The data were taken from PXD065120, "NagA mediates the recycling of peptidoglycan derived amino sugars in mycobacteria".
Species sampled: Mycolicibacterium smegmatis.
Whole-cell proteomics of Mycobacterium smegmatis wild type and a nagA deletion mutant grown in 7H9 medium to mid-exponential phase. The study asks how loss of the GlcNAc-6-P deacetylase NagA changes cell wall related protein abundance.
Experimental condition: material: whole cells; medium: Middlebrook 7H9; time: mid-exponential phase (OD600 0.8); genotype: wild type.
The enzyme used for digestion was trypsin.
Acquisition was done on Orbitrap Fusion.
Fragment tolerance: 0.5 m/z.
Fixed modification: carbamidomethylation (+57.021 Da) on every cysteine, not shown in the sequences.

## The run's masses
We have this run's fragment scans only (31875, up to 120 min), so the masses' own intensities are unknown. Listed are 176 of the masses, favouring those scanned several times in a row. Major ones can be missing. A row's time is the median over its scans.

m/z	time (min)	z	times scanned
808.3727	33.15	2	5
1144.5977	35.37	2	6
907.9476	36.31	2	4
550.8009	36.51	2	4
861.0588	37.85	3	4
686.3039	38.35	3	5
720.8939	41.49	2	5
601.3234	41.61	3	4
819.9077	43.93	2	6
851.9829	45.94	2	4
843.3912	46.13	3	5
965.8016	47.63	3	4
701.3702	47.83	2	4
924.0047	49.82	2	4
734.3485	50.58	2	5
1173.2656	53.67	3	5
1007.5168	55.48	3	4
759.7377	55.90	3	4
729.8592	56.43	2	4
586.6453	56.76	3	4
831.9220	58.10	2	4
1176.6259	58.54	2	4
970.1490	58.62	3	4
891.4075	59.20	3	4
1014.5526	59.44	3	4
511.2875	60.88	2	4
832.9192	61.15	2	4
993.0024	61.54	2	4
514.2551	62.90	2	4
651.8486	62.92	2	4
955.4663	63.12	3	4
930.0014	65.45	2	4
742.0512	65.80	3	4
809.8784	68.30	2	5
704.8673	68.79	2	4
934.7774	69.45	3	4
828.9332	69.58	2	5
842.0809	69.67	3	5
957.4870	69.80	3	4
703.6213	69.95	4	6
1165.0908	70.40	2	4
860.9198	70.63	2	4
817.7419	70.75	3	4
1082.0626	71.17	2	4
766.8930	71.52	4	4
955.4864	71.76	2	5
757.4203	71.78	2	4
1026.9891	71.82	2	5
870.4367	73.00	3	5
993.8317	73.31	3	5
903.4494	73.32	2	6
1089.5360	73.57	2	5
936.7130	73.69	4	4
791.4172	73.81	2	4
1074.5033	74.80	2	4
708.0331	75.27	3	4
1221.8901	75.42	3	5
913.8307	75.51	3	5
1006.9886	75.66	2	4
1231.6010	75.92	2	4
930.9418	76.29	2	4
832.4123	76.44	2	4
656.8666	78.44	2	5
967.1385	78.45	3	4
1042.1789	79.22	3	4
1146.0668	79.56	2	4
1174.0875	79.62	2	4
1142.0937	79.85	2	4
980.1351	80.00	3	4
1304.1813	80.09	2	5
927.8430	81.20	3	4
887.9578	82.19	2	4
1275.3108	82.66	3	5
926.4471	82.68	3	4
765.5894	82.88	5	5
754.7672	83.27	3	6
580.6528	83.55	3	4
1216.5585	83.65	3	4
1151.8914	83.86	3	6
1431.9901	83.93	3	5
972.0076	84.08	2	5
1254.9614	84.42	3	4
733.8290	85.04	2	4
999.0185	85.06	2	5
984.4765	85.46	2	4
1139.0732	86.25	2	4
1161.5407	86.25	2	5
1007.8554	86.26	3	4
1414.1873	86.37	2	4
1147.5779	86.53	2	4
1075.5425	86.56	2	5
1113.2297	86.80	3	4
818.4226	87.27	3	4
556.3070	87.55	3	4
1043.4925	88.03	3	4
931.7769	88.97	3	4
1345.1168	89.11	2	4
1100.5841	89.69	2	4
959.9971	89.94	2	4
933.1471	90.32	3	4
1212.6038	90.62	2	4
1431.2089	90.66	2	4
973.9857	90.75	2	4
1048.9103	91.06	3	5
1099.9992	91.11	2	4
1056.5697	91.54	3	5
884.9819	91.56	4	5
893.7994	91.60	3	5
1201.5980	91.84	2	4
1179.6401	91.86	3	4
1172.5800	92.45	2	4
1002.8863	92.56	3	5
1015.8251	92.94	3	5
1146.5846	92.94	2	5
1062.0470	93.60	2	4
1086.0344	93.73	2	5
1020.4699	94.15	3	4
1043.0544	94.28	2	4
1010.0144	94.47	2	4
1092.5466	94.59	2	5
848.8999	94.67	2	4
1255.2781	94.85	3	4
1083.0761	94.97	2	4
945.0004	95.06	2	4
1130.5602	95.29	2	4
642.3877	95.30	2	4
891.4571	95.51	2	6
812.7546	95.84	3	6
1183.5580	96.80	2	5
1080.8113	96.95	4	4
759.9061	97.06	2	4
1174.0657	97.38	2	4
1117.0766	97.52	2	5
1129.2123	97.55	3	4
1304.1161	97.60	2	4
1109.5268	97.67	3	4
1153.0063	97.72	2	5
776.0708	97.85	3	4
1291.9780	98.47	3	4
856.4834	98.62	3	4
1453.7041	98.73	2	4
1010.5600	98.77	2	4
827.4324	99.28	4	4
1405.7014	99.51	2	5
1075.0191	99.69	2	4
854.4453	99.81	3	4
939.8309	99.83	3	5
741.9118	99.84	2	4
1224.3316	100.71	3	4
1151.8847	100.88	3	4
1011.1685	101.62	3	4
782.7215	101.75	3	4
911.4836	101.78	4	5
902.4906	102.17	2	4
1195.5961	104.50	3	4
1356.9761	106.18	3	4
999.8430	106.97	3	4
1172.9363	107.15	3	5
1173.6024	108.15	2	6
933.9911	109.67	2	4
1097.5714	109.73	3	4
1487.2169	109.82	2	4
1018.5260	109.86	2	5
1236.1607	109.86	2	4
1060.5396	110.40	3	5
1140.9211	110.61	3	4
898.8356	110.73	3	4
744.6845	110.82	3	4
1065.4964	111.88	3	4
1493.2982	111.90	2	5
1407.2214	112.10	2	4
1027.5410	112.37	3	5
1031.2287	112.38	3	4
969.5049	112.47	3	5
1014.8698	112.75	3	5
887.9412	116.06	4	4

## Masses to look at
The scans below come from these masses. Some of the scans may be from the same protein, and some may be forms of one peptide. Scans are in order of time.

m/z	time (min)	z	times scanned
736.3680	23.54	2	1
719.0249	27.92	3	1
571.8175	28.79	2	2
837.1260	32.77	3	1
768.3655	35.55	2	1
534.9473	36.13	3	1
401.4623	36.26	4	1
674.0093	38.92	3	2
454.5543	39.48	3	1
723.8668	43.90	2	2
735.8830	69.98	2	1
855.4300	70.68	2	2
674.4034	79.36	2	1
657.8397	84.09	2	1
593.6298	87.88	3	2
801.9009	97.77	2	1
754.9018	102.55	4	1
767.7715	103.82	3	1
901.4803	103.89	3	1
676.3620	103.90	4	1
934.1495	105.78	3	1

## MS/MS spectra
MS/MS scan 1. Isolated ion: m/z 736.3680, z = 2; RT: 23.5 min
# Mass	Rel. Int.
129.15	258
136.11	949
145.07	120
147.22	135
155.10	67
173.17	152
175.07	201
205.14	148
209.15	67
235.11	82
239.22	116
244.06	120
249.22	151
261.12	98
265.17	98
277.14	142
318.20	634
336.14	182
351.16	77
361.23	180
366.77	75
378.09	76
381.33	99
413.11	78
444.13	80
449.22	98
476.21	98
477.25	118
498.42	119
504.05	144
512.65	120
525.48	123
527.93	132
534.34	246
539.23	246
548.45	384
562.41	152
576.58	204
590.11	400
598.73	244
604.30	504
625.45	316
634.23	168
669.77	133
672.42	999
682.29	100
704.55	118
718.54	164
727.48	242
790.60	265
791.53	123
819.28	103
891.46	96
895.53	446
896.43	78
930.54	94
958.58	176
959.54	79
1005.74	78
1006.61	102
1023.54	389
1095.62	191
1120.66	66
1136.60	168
Leading candidate: ATYLQGRPAHTAAD
Assignment confidence: almost certain, 99%
From: Amidohydrolase family protein (MSMEG_0445, A0QPM0)
Fragment matches:
136.11 → imm(Y)
145.07 → a2+
155.10 → b2-H2O+
173.17 → b2+
205.14 → y2+
318.20 → b3-H2O+
336.14 → b3+
449.22 → b4+
548.45 → b10++
634.23 → b6+
682.29 → y7+
727.48 → parent-H2O++
790.60 → b7+
791.53 → b7+ isotope
895.53 → y9+
896.43 → y9+ isotope
930.54 → a9+
958.58 → b9+
959.54 → b9+ isotope
1023.54 → y10+
1095.62 → b10+
1136.60 → y11+

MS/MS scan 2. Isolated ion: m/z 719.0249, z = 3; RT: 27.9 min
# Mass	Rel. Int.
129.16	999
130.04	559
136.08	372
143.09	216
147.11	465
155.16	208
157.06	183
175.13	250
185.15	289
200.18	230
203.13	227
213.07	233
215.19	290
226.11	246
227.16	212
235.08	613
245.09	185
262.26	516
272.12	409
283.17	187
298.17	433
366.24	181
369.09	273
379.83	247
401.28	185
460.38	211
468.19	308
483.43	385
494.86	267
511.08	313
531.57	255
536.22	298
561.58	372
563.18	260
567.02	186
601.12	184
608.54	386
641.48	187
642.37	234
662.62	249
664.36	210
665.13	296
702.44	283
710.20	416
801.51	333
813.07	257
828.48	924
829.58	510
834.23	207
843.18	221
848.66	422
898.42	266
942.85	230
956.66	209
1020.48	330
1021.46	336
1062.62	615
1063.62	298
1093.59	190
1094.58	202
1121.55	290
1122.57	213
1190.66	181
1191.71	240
Leading candidate: KAAEATGATYEPHPAEAVVN(+0.98)K
Assignment confidence: almost certain, 99%
From: 3-hydroxyacyl-CoA dehydrogenase (MSMEG_5720, A0R465)
Fragment matches:
129.16 → y1-H2O+
136.08 → imm(Y)
147.11 → y1+
200.18 → b2+
262.26 → y2+
366.24 → y7++
401.28 → b9++
460.38 → y4+
642.37 → y6-H2O+
664.36 → b13++
801.51 → b9+
813.07 → b16++
828.48 → y8+
829.58 → y8+ isotope
843.18 → y16++
848.66 → b17++
898.42 → b18++
942.85 → y18++
1062.62 → y10+
1063.62 → y10+ isotope
1093.59 → b11+
1190.66 → b12+
1191.71 → y11+

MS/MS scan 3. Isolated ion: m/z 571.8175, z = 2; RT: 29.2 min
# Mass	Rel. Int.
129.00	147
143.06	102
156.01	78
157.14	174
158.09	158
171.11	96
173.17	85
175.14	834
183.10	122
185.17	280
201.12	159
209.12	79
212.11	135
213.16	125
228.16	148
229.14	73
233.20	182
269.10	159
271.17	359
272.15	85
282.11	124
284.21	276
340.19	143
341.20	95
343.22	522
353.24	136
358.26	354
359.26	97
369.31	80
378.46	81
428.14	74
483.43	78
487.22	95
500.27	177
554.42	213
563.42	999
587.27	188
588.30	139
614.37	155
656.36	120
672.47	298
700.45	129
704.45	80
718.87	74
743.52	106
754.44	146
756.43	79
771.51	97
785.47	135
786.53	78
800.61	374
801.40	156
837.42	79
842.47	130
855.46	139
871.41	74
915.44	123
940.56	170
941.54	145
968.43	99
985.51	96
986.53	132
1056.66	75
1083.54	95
Leading candidate: RADGSPLGTLR
Assignment confidence: almost certain, 99%
From: Amidohydrolase family protein (MSMEG_0445, A0QPM0)
Fragment matches:
157.14 → y1-H2O+
175.14 → y1+
228.16 → b2+
271.17 → y2-NH3+ or y5-H2O++
343.22 → b3+
487.22 → b5+
656.36 → y6+
743.52 → y7+
754.44 → b8+
800.61 → y8+
837.42 → b9-H2O+
855.46 → b9+
915.44 → y9+
940.56 → a10+
986.53 → y10+

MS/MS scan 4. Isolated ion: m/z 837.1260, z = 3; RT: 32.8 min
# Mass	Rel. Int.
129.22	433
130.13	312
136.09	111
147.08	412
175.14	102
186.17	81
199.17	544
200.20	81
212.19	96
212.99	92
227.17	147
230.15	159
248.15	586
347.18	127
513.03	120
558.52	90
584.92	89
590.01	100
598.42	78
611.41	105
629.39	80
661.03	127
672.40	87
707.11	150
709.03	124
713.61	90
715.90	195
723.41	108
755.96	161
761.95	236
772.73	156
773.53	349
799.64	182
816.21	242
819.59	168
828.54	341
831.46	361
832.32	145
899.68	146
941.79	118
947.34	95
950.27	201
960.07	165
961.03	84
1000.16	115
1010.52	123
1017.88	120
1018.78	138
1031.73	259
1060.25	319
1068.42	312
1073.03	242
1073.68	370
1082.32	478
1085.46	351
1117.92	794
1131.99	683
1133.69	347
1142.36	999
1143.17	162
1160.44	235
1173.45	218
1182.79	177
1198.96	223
Leading candidate: IINNGSLSAHRPRPNSLAYTVTK
Assignment confidence: almost certain, 99%
From: Short-chain dehydrogenase/reductase SDR (MSMEG_2019, A0QTZ4)
Fragment matches:
129.22 → y1-H2O+
136.09 → imm(Y)
147.08 → y1+
199.17 → a2+
227.17 → b2+
230.15 → y2-H2O+
248.15 → y2+
347.18 → y3+
611.41 → y5+
709.03 → b13++
761.95 → y21+++
799.64 → y22+++ or b8+
831.46 → parent-H2O+++
899.68 → y16++
950.27 → b18++
1031.73 → b19++
1073.03 → b20-H2O++
1082.32 → b20++
1085.46 → y20++
1131.99 → b21++
1142.36 → y21++
1198.96 → y22++

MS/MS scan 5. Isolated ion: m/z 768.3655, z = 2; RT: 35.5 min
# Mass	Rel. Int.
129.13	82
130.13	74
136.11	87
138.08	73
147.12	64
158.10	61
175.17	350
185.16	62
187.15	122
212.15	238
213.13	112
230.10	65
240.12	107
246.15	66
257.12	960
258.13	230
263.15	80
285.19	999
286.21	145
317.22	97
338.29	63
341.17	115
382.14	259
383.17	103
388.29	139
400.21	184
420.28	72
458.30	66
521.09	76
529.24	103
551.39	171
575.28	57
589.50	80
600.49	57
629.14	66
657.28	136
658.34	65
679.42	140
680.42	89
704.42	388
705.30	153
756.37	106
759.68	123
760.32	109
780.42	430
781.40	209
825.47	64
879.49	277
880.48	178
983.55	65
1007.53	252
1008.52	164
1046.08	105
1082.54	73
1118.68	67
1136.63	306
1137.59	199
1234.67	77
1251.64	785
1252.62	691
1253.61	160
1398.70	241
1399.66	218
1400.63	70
Leading candidate: HFDEQVTQYAAAR
Assignment confidence: almost certain, 99%
From: Amidohydrolase family protein (MSMEG_0445, A0QPM0)
Fragment matches:
136.11 → imm(Y)
158.10 → y1-NH3+
175.17 → y1+
246.15 → y2+
257.12 → a2+
285.19 → b2+
317.22 → y3+
382.14 → b3-H2O+
388.29 → y4+
400.21 → b3+
529.24 → b4+
551.39 → y5+
657.28 → b5+
658.34 → b5+ isotope
679.42 → y6+
756.37 → b6+
759.68 → parent-H2O++
780.42 → y7+
781.40 → y7+ isotope
879.49 → y8+
880.48 → y8+ isotope
1007.53 → y9+
1008.52 → y9+ isotope
1118.68 → y10-H2O+
1136.63 → y10+
1137.59 → y10+ isotope
1234.67 → y11-NH3+
1251.64 → y11+
1252.62 → y11+ isotope
1398.70 → y12+
1399.66 → y12+ isotope

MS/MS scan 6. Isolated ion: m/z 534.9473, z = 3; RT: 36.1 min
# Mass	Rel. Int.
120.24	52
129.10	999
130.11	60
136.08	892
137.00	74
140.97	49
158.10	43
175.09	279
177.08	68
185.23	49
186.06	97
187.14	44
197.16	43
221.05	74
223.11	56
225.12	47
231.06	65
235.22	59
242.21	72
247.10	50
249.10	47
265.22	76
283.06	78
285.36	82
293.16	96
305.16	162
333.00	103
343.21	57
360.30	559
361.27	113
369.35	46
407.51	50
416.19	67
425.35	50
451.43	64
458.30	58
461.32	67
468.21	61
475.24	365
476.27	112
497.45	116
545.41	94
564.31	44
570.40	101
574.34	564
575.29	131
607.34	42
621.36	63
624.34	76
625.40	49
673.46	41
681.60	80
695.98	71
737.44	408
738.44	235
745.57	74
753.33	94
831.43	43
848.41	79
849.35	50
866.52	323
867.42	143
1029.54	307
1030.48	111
Leading candidate: LKGAGFYEYVDGKR
Assignment confidence: almost certain, 99%
From: 3-hydroxyacyl-CoA dehydrogenase (MSMEG_5720, A0R465)
Fragment matches:
120.24 → imm(F)
136.08 → imm(Y)
158.10 → y1-NH3+
175.09 → y1+
186.06 → b4++
242.21 → b2+
343.21 → y3-NH3+
360.30 → y3+
361.27 → y3+ isotope
458.30 → y4-NH3+
475.24 → y4+
476.27 → y4+ isotope
497.45 → y13+++
574.34 → y5+ or b6+
681.60 → y12++
737.44 → y6+ or b7+
745.57 → y13++
866.52 → y7+ or b8+
1029.54 → y8+ or b9+

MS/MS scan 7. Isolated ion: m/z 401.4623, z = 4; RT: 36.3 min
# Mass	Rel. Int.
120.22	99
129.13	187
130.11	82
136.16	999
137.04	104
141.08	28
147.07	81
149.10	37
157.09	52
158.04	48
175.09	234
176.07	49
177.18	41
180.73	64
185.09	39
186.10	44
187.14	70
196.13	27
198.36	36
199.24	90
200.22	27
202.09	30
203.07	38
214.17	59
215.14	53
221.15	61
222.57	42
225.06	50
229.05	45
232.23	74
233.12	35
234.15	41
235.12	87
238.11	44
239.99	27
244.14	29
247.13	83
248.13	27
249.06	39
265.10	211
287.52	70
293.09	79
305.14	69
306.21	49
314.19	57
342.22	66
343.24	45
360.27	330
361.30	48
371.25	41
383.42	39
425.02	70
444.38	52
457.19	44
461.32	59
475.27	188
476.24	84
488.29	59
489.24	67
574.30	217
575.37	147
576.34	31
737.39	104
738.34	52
Same neutral mass as scan 6, in a different charge state and at about the same time. The peaks in common include that scan's y1+, y3+ and y4+.
Leading candidate: LKGAGFYEYVDGKR
Assignment confidence: almost certain, 99%
From: 3-hydroxyacyl-CoA dehydrogenase (MSMEG_5720, A0R465)
Fragment matches:
120.22 → imm(F)
136.16 → imm(Y)
157.09 → y1-H2O+
175.09 → y1+
360.27 → y3+
361.30 → y3+ isotope
475.27 → y4+
574.30 → y5+ or b6+
737.39 → y6+ or b7+

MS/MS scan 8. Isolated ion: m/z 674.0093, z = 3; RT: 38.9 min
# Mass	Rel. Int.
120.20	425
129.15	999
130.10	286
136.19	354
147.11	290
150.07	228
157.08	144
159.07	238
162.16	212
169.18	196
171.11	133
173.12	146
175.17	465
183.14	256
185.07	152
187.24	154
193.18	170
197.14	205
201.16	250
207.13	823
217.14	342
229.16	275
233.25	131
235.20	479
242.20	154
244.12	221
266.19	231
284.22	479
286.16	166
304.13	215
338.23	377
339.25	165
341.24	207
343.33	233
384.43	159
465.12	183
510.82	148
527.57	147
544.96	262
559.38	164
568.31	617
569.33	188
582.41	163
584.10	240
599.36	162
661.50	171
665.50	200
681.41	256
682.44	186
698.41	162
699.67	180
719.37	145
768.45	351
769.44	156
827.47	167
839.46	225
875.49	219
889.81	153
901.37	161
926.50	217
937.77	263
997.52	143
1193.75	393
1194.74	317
Leading candidate: FSSFDDKPVASASIGQVHK
Assignment confidence: almost certain, 99%
From: ABC transporter ATP-binding protein (MSMEI_1911, I7FHY8)
Fragment matches:
120.20 → imm(F)
129.15 → y1-H2O+
147.11 → y1+
207.13 → a2+
217.14 → b2-H2O+
235.20 → b2+
266.19 → y2-H2O+
284.22 → y2+
304.13 → b3-H2O+
568.31 → y5+
569.33 → y5+ isotope
582.41 → b11-H2O++
584.10 → b5+
661.50 → y13++ or b13-H2O++
681.41 → y6+
719.37 → y14++
768.45 → y7+
769.44 → y7+ isotope
827.47 → b7+
839.46 → y8+
926.50 → y9+
937.77 → b18++
997.52 → y10+
1193.75 → y12+
1194.74 → y12+ isotope

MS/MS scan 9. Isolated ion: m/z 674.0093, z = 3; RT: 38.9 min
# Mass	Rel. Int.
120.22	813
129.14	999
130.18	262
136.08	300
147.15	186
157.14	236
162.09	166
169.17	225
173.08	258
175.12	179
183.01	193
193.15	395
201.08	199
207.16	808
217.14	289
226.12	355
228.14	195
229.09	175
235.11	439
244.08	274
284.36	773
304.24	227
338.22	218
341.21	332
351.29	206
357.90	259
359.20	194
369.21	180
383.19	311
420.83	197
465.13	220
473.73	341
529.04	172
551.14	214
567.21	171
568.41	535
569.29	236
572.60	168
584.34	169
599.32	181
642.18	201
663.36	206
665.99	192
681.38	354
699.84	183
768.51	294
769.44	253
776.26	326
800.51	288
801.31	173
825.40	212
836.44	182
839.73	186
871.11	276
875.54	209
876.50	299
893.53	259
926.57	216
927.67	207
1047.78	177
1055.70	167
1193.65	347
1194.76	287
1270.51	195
Same precursor as scan 8 and at about the same time. The peaks in common include scan 8's b5+, y1+, y2+, y5+, y6+, y7+, y9+ and y12+.
Leading candidate: FSSFDDKPVASASIGQVHK
Assignment confidence: almost certain, 99%
From: ABC transporter ATP-binding protein (MSMEI_1911, I7FHY8)
Fragment matches:
120.22 → imm(F)
129.14 → y1-H2O+
147.15 → y1+
207.16 → a2+
217.14 → b2-H2O+
235.11 → b2+
284.36 → y2+
341.21 → y6++
383.19 → y3+
567.21 → y16+++ or b5-NH3+
568.41 → y5+
569.29 → y5+ isotope
584.34 → b5+
663.36 → y6-H2O+
681.38 → y6+
768.51 → y7+
776.26 → y15++
893.53 → y17++
926.57 → y9+
1193.65 → y12+
1194.76 → y12+ isotope

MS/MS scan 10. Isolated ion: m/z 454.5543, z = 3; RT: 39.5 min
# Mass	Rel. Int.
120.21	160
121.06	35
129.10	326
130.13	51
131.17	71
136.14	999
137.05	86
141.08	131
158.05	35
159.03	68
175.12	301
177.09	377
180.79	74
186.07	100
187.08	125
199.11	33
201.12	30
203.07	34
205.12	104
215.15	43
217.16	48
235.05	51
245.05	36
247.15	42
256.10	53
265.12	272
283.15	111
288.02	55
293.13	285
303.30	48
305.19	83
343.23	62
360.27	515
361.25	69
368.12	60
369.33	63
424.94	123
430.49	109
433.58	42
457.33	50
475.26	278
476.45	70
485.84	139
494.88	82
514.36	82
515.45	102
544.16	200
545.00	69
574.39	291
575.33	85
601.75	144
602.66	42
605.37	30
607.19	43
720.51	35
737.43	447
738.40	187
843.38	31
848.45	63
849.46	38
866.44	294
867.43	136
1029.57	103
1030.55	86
Compared with scan 6, this peptide measures about 241.18 Da lighter. Shared peaks include that scan's y1+, y3+ and y4+.
Leading candidate: GAGFYEYVDGKR
Assignment confidence: almost certain, 99%
From: 3-hydroxyacyl-CoA dehydrogenase (MSMEG_5720, A0R465)
Fragment matches:
120.21 → imm(F)
129.10 → b2+
136.14 → imm(Y)
175.12 → y1+
180.79 → y3++
186.07 → b3+
303.30 → y2+
305.19 → a4+
343.23 → y3-NH3+
360.27 → y3+
361.25 → y3+ isotope
369.33 → y6++
424.94 → y7-H2O++
457.33 → y4-H2O+
475.26 → y4+
476.45 → y4+ isotope
515.45 → y8++
574.39 → y5+
575.33 → y5+ isotope
737.43 → y6+
738.40 → y6+ isotope
848.45 → y7-H2O+
866.44 → y7+
867.43 → y7+ isotope
1029.57 → y8+
1030.55 → y8+ isotope

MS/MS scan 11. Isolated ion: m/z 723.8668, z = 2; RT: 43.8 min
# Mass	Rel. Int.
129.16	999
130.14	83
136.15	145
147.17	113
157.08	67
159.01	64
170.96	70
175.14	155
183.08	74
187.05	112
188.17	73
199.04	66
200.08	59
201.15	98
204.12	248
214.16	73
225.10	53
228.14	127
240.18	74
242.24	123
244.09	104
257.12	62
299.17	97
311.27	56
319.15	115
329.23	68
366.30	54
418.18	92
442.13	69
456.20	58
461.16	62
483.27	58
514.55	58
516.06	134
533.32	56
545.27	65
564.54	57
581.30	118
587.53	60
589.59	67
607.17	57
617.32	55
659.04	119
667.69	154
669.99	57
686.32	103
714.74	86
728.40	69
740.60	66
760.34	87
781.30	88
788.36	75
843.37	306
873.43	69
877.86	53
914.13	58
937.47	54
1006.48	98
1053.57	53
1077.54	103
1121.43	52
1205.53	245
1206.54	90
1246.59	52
Compared with scan 6, this peptide measures about 156.10 Da lighter. The peaks in common include that scan's b2+. Moved by the same mass: that scan's y3+ to 204.12 (y2+ here), y4+ to 319.15 (y3+ here).
Leading candidate: LKGAGFYEYVDGK
Assignment confidence: almost certain, 99%
From: 3-hydroxyacyl-CoA dehydrogenase (MSMEG_5720, A0R465)
Fragment matches:
129.16 → y1-H2O+
136.15 → imm(Y)
147.17 → y1+
187.05 → y2-NH3+
204.12 → y2+
214.16 → a2+
225.10 → b2-NH3+
242.24 → b2+
299.17 → b3+
319.15 → y3+
418.18 → y4+
581.30 → y5+
714.74 → parent-H2O++
873.43 → y7+
1077.54 → y9+
1205.53 → y11+
1206.54 → y11+ isotope

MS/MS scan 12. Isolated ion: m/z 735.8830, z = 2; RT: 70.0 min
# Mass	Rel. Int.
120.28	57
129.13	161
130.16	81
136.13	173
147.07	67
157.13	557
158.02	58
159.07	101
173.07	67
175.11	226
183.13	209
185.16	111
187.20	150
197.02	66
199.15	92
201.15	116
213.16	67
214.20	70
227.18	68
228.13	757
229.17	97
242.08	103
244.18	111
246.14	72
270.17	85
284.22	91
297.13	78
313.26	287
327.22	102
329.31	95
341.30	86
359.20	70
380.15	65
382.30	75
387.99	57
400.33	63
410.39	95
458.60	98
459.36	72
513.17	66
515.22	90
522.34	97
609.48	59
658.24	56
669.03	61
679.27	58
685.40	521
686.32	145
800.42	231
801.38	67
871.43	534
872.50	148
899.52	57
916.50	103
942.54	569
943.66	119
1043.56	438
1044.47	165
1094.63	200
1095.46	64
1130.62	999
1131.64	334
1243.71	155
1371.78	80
Leading candidate: VGALSTAADYYLAR
Assignment confidence: almost certain, 99%
From: Amidohydrolase family protein (MSMEG_0445, A0QPM0)
Fragment matches:
129.13 → a2+
136.13 → imm(Y)
157.13 → b2+
175.11 → y1+
228.13 → b3+
246.14 → y2+
313.26 → a4+
341.30 → b4+
359.20 → y3+
400.33 → a5+
410.39 → b5-H2O+
522.34 → y4+
685.40 → y5+
686.32 → y5+ isotope
800.42 → y6+
801.38 → y6+ isotope
871.43 → y7+
872.50 → y7+ isotope
942.54 → y8+
943.66 → y8+ isotope
1043.56 → y9+
1044.47 → y9+ isotope
1094.63 → b11-H2O+
1095.46 → b11-H2O+ isotope
1130.62 → y10+
1131.64 → y10+ isotope
1243.71 → y11+
1371.78 → y13+

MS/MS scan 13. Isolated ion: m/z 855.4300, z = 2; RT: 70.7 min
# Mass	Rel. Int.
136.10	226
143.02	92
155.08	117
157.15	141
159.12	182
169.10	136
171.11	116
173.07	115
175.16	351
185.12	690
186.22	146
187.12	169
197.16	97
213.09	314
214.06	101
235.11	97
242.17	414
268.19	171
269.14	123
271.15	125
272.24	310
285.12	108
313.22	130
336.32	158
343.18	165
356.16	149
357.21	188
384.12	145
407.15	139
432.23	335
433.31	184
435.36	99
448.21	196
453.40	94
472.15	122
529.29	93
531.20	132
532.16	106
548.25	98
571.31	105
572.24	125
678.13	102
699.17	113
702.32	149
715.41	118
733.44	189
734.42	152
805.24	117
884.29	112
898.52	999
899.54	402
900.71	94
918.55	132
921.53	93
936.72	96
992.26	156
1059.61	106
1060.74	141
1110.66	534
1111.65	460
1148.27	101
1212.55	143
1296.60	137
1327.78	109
Leading candidate: AGIAADTPDPVMGEIPR
Assignment confidence: almost certain, 99%
From: Amidohydrolase family protein (MSMEG_0445, A0QPM0)
Fragment matches:
157.15 → y1-H2O+
175.16 → y1+
242.17 → b3+
272.24 → y2+
313.22 → b4+
384.12 → b5+
571.31 → y5+
702.32 → y6+
898.52 → y8+
899.54 → y8+ isotope
1110.66 → y10+
1111.65 → y10+ isotope

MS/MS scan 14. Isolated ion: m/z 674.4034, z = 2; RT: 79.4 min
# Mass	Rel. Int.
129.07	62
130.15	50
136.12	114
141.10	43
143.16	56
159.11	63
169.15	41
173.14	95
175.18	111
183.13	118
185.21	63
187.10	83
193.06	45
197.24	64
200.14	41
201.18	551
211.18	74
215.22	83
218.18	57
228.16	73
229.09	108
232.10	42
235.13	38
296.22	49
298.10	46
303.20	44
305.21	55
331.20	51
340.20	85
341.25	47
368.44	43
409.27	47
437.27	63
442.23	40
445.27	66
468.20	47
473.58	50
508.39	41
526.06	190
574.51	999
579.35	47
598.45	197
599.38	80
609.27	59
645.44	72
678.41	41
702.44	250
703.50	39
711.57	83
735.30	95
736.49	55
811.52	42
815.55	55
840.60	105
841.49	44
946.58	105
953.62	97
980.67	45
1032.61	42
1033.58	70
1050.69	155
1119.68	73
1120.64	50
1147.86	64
Leading candidate: TVPPLELPAVGVR
Assignment confidence: almost certain, 99%
From: Amidohydrolase family protein (MSMEG_0445, A0QPM0)
Fragment matches:
173.14 → a2+
175.18 → y1+
183.13 → b2-H2O+
201.18 → b2+
298.10 → b3+
331.20 → y3+
508.39 → b5+
526.06 → y10++
574.51 → y11++
598.45 → y6+
599.38 → y6+ isotope
711.57 → y7+
840.60 → y8+
841.49 → y8+ isotope
953.62 → y9+
1032.61 → y10-H2O+
1033.58 → y10-NH3+
1050.69 → y10+
1147.86 → y11+

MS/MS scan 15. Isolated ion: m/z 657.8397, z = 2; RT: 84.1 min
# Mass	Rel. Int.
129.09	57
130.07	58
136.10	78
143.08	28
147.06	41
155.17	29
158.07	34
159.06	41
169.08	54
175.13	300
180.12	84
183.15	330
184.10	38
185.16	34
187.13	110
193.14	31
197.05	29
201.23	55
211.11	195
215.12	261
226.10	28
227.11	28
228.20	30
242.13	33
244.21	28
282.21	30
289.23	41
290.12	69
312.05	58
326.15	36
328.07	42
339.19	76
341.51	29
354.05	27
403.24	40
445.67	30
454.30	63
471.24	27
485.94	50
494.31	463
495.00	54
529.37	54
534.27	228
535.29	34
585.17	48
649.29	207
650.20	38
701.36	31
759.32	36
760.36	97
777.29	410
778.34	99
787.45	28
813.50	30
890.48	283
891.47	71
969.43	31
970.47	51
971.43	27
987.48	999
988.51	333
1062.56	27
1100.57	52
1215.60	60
Leading candidate: VDIPLQDMIDR
Assignment confidence: almost certain, 99%
From: 3-hydroxyacyl-CoA dehydrogenase (MSMEG_5720, A0R465)
Fragment matches:
158.07 → y1-NH3+
175.13 → y1+
187.13 → a2+
197.05 → b2-H2O+
215.12 → b2+
290.12 → y2+
328.07 → b3+
403.24 → y3+
445.67 → y7++
494.31 → y8++
534.27 → y4+
535.29 → y4+ isotope
649.29 → y5+
650.20 → y5+ isotope
759.32 → y6-H2O+
760.36 → y6-NH3+
777.29 → y6+
778.34 → y6+ isotope
890.48 → y7+
891.47 → y7+ isotope
969.43 → y8-H2O+
970.47 → y8-NH3+
971.43 → y8-NH3+ isotope
987.48 → y8+
988.51 → y8+ isotope
1100.57 → y9+
1215.60 → y10+

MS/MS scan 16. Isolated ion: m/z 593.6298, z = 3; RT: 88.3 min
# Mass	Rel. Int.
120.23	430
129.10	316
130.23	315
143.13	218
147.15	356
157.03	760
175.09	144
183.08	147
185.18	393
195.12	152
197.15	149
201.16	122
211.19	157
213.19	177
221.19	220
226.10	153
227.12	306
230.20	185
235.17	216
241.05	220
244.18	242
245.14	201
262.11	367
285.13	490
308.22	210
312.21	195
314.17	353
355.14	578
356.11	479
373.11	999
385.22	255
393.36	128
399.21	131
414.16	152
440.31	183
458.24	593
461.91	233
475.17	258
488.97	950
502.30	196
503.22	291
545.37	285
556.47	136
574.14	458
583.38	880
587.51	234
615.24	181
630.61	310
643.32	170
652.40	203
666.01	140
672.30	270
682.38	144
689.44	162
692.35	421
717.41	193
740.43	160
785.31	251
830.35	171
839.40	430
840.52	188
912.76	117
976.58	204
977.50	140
Leading candidate: QEDFIGIHFFSPVDK
Assignment confidence: almost certain, 99%
From: 3-hydroxyacyl-CoA dehydrogenase (MSMEG_5720, A0R465)
Fragment matches:
120.23 → imm(F)
129.10 → y1-H2O+
147.15 → y1+
241.05 → b2-NH3+
262.11 → y2+
355.14 → b3-H2O+
373.11 → b3+
393.36 → b7-H2O++
458.24 → y4+
461.91 → b8-H2O++
488.97 → y8++
545.37 → y5+ or y9++
574.14 → y10++
615.24 → b5-H2O+
630.61 → y11++
652.40 → b11-H2O++
672.30 → b6-H2O+
692.35 → y6+
839.40 → y7+
840.52 → y7+ isotope
976.58 → y8+
977.50 → y8+ isotope

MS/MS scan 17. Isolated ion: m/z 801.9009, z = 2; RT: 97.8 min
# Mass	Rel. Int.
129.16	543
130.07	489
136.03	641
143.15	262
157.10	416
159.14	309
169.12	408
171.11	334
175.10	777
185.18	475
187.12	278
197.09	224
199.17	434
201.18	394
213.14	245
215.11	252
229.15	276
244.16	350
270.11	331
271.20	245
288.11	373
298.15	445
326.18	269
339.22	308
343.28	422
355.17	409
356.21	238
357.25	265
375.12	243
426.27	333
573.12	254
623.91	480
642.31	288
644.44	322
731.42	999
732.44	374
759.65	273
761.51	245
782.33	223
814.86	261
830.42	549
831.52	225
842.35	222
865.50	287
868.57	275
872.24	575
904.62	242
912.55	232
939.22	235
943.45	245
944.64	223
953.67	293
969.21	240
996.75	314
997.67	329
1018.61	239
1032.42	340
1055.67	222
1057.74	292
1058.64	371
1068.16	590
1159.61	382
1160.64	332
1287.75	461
Leading candidate: EWGATDLVSAVMPAR
Assignment confidence: almost certain, 99%
From: Amidohydrolase family protein (MSMEG_0445, A0QPM0)
Fragment matches:
157.10 → y1-H2O+
159.14 → imm(W)
175.10 → y1+
229.15 → y2-NH3+
288.11 → a2+
298.15 → b2-H2O+
326.18 → y3-NH3+
343.28 → y3+
355.17 → b3-H2O+
357.25 → y7-H2O++
426.27 → b4-H2O+
573.12 → y5+
642.31 → b6-H2O+
644.44 → y6+
731.42 → y7+
732.44 → y7+ isotope
830.42 → y8+
831.52 → y8+ isotope
872.24 → b8+
943.45 → y9+
1058.64 → y10+
1159.61 → y11+
1160.64 → y11+ isotope
1287.75 → y13+

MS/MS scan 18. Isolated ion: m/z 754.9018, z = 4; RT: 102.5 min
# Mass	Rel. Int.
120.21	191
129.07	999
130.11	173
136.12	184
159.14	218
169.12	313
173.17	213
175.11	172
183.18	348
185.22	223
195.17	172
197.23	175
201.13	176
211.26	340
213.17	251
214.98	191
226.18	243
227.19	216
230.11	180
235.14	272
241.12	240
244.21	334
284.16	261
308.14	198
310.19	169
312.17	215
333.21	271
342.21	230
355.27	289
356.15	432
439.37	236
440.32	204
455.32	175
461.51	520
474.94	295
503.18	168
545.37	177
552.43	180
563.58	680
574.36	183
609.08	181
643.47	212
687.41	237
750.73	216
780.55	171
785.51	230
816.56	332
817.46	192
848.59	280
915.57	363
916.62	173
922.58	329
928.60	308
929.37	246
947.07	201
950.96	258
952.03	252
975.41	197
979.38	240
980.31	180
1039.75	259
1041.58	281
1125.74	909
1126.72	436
Leading candidate: QEDFIGIHFFSPVDKMPLVEIIKGEK
Assignment confidence: highly likely, 90%
From: 3-hydroxyacyl-CoA dehydrogenase (MSMEG_5720, A0R465)
Fragment matches:
120.21 → imm(F)
129.07 → y1-H2O+
230.11 → a2+
241.12 → b2-NH3+
333.21 → y3+
355.27 → b3-H2O+
356.15 → b3-NH3+
461.51 → y4+
503.18 → b4-NH3+
563.58 → y10++
574.36 → y5+
687.41 → y6+
785.51 → b7-H2O+
816.56 → y7+
817.46 → y7+ isotope
848.59 → y15++
915.57 → y8+
916.62 → y8+ isotope
922.58 → b8-H2O+
1125.74 → y10+
1126.72 → y10+ isotope

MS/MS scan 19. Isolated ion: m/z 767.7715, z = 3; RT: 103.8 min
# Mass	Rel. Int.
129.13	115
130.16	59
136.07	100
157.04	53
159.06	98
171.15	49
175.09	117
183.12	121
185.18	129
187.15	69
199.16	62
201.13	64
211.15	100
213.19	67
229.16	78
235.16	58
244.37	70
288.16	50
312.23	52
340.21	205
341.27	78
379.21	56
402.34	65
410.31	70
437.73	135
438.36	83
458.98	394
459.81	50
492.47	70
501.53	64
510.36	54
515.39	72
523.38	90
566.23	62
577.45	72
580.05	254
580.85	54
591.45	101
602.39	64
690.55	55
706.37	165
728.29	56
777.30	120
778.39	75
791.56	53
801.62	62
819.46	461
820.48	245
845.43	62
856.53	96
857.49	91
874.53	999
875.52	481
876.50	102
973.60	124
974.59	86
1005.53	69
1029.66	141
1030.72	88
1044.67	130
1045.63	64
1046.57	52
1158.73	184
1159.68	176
Leading candidate: AVAHLVDLPLEVAVPSLTVMAR
Assignment confidence: almost certain, 99%
From: Short-chain dehydrogenase/reductase SDR (MSMEG_2019, A0QTZ4)
Fragment matches:
171.15 → b2+
175.09 → y1+
229.16 → y2-NH3+
379.21 → b4+
410.31 → b8++
437.73 → y8++
458.98 → b9++
492.47 → b5+
515.39 → b10++
577.45 → y5+
580.05 → b11++
591.45 → b6+
690.55 → y6+
706.37 → b7+
791.56 → a8+
819.46 → b8+
820.48 → b8+ isotope
874.53 → y8+
875.52 → y8+ isotope
973.60 → y9+
974.59 → y9+ isotope
1029.66 → b10+
1044.67 → y10+
1045.63 → y10+ isotope
1158.73 → b11+

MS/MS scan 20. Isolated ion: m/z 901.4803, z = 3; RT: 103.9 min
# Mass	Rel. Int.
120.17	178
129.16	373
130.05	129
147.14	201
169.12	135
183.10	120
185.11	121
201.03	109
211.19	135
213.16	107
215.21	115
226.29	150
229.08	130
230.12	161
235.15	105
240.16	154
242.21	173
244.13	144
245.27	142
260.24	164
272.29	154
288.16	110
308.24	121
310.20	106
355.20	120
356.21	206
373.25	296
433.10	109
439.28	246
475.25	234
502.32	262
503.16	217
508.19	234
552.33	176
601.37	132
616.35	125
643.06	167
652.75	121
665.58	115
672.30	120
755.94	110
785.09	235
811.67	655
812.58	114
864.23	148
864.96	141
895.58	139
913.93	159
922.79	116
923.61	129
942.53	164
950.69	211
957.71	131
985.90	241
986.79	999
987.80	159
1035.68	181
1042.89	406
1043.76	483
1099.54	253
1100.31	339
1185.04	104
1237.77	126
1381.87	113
Against scan 18, this peptide measures about 314.16 Da lighter. Shifted by that mass: that scan's y4+ to 147.14 (y1+ here), y5+ to 260.24 (y2+ here), y7+ to 502.32 (y4+ here), y8+ to 601.37 (y5+ here), y10+ to 811.67 (y7+ here).
Leading candidate: QEDFIGIHFFSPVDKMPLVEIIK
Assignment confidence: almost certain, 99%
From: 3-hydroxyacyl-CoA dehydrogenase (MSMEG_5720, A0R465)
Fragment matches:
120.17 → imm(F)
129.16 → y1-H2O+
147.14 → y1+
230.12 → a2+
240.16 → b2-H2O+
242.21 → y2-H2O+
260.24 → y2+
355.20 → b3-H2O+ or y3-H2O+
356.21 → b3-NH3+ or y3-NH3+
373.25 → y3+ or b3+
502.32 → y4+
601.37 → y5+
616.35 → b5-NH3+
643.06 → y11++
672.30 → b6-H2O+
811.67 → y7+
812.58 → y7+ isotope
895.58 → parent-H2O+++
942.53 → y8+
950.69 → y16++
1035.68 → y18++
1381.87 → y12+

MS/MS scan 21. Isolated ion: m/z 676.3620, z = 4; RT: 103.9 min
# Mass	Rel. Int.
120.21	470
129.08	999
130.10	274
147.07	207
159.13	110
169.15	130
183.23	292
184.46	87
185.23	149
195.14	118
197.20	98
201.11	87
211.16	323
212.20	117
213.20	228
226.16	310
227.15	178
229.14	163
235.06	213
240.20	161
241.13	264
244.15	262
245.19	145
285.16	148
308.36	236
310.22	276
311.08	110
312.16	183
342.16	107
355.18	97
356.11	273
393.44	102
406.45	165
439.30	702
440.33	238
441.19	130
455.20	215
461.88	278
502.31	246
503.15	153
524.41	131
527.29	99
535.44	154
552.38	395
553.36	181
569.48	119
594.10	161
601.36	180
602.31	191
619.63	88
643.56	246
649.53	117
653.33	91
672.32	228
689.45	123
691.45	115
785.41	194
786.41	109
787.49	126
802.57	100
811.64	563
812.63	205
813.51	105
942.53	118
Same neutral mass as scan 20, in a different charge state and at about the same time. Shared peaks include that scan's y1+, y4+, y5+, y7+ and y8+.
Leading candidate: QEDFIGIHFFSPVDKMPLVEIIK
Assignment confidence: highly likely, 90%
From: 3-hydroxyacyl-CoA dehydrogenase (MSMEG_5720, A0R465)
Fragment matches:
120.21 → imm(F)
129.08 → y1-H2O+
147.07 → y1+
355.18 → b3-H2O+ or y3-H2O+
356.11 → b3-NH3+ or y3-NH3+
406.45 → y7++
502.31 → y4+
601.36 → y5+
691.45 → y12++
785.41 → b7-H2O+
786.41 → b7-H2O+ isotope
811.64 → y7+
812.63 → y7+ isotope
942.53 → y8+

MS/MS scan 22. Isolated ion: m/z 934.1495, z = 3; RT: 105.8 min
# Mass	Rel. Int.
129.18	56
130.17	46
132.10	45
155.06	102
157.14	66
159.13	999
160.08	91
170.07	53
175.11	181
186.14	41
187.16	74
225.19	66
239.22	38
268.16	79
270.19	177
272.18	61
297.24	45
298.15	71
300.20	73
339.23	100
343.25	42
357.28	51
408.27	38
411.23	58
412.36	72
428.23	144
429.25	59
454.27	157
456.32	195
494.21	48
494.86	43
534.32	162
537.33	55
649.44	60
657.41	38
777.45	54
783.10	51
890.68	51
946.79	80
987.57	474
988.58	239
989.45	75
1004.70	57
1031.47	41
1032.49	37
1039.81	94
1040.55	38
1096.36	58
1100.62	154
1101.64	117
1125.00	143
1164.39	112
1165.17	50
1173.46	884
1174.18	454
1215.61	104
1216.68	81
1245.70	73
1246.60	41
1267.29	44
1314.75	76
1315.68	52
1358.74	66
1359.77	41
Compared with scan 15, this peptide measures about 1485.76 Da heavier. The peaks in common include that scan's y1+, y4+, y5+, y6+, y8+, y9+ and y10+.
Leading candidate: VGLWPGLADTFGSGKVDIPLQDMIDR
Assignment confidence: almost certain, 99%
From: 3-hydroxyacyl-CoA dehydrogenase (MSMEG_5720, A0R465)
Fragment matches:
129.18 → a2+
159.13 → imm(W)
175.11 → y1+
270.19 → b3+
272.18 → y2-H2O+
428.23 → a4+
456.32 → b4+
534.32 → y4+
649.44 → y5+
777.45 → y6+
987.57 → y8+
988.58 → y8+ isotope
1039.81 → y19++
1100.62 → y9+
1101.64 → y9+ isotope
1125.00 → y21++ or b22-H2O++
1164.39 → y22-H2O++
1173.46 → y22++
1215.61 → y10+
1216.68 → y10+ isotope
1314.75 → y11+
1315.68 → y11+ isotope
1358.74 → b14+
1359.77 → b14+ isotope

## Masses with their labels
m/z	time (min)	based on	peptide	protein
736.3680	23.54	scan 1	ATYLQGRPAHTAAD	Amidohydrolase family protein (A0QPM0)
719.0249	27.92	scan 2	KAAEATGATYEPHPAEAVVN(+0.98)K	3-hydroxyacyl-CoA dehydrogenase (A0R465)
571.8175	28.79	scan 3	RADGSPLGTLR	Amidohydrolase family protein (A0QPM0)
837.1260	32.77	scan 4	IINNGSLSAHRPRPNSLAYTVTK	Short-chain dehydrogenase/reductase SDR (A0QTZ4)
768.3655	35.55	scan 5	HFDEQVTQYAAAR	Amidohydrolase family protein (A0QPM0)
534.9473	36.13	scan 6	LKGAGFYEYVDGKR	3-hydroxyacyl-CoA dehydrogenase (A0R465)
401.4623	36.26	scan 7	LKGAGFYEYVDGKR	3-hydroxyacyl-CoA dehydrogenase (A0R465)
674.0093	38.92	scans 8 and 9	FSSFDDKPVASASIGQVHK	ABC transporter ATP-binding protein (I7FHY8)
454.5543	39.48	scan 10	GAGFYEYVDGKR	3-hydroxyacyl-CoA dehydrogenase (A0R465)
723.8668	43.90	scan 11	LKGAGFYEYVDGK	3-hydroxyacyl-CoA dehydrogenase (A0R465)
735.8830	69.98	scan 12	VGALSTAADYYLAR	Amidohydrolase family protein (A0QPM0)
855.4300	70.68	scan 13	AGIAADTPDPVMGEIPR	Amidohydrolase family protein (A0QPM0)
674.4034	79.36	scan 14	TVPPLELPAVGVR	Amidohydrolase family protein (A0QPM0)
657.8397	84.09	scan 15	VDIPLQDMIDR	3-hydroxyacyl-CoA dehydrogenase (A0R465)
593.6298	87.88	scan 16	QEDFIGIHFFSPVDK	3-hydroxyacyl-CoA dehydrogenase (A0R465)
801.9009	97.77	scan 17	EWGATDLVSAVMPAR	Amidohydrolase family protein (A0QPM0)
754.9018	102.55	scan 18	QEDFIGIHFFSPVDKMPLVEIIKGEK	3-hydroxyacyl-CoA dehydrogenase (A0R465)
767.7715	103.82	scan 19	AVAHLVDLPLEVAVPSLTVMAR	Short-chain dehydrogenase/reductase SDR (A0QTZ4)
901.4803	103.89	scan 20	QEDFIGIHFFSPVDKMPLVEIIK	3-hydroxyacyl-CoA dehydrogenase (A0R465)
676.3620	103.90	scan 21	QEDFIGIHFFSPVDKMPLVEIIK	3-hydroxyacyl-CoA dehydrogenase (A0R465)
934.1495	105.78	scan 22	VGLWPGLADTFGSGKVDIPLQDMIDR	3-hydroxyacyl-CoA dehydrogenase (A0R465)

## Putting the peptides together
- Scans 1, 3, 5, 12, 13, 14 and 17: 7 peptides of Amidohydrolase family protein (MSMEG_0445, A0QPM0). These scans cover residues 160-202, 208-221, 262-274 and 519-545 of its 545 residues.
- Scans 2, 6, 7, 10, 11, 15, 16, 18, 20, 21 and 22: 9 peptides of 3-hydroxyacyl-CoA dehydrogenase (MSMEG_5720, A0R465). These scans cover residues 455-480, 569-589 and 599-638 of its 720 residues.
- Scans 4 and 19: 2 peptides of Short-chain dehydrogenase/reductase SDR (MSMEG_2019, A0QTZ4). These scans cover residues 135-157 and 219-240 of its 248 residues.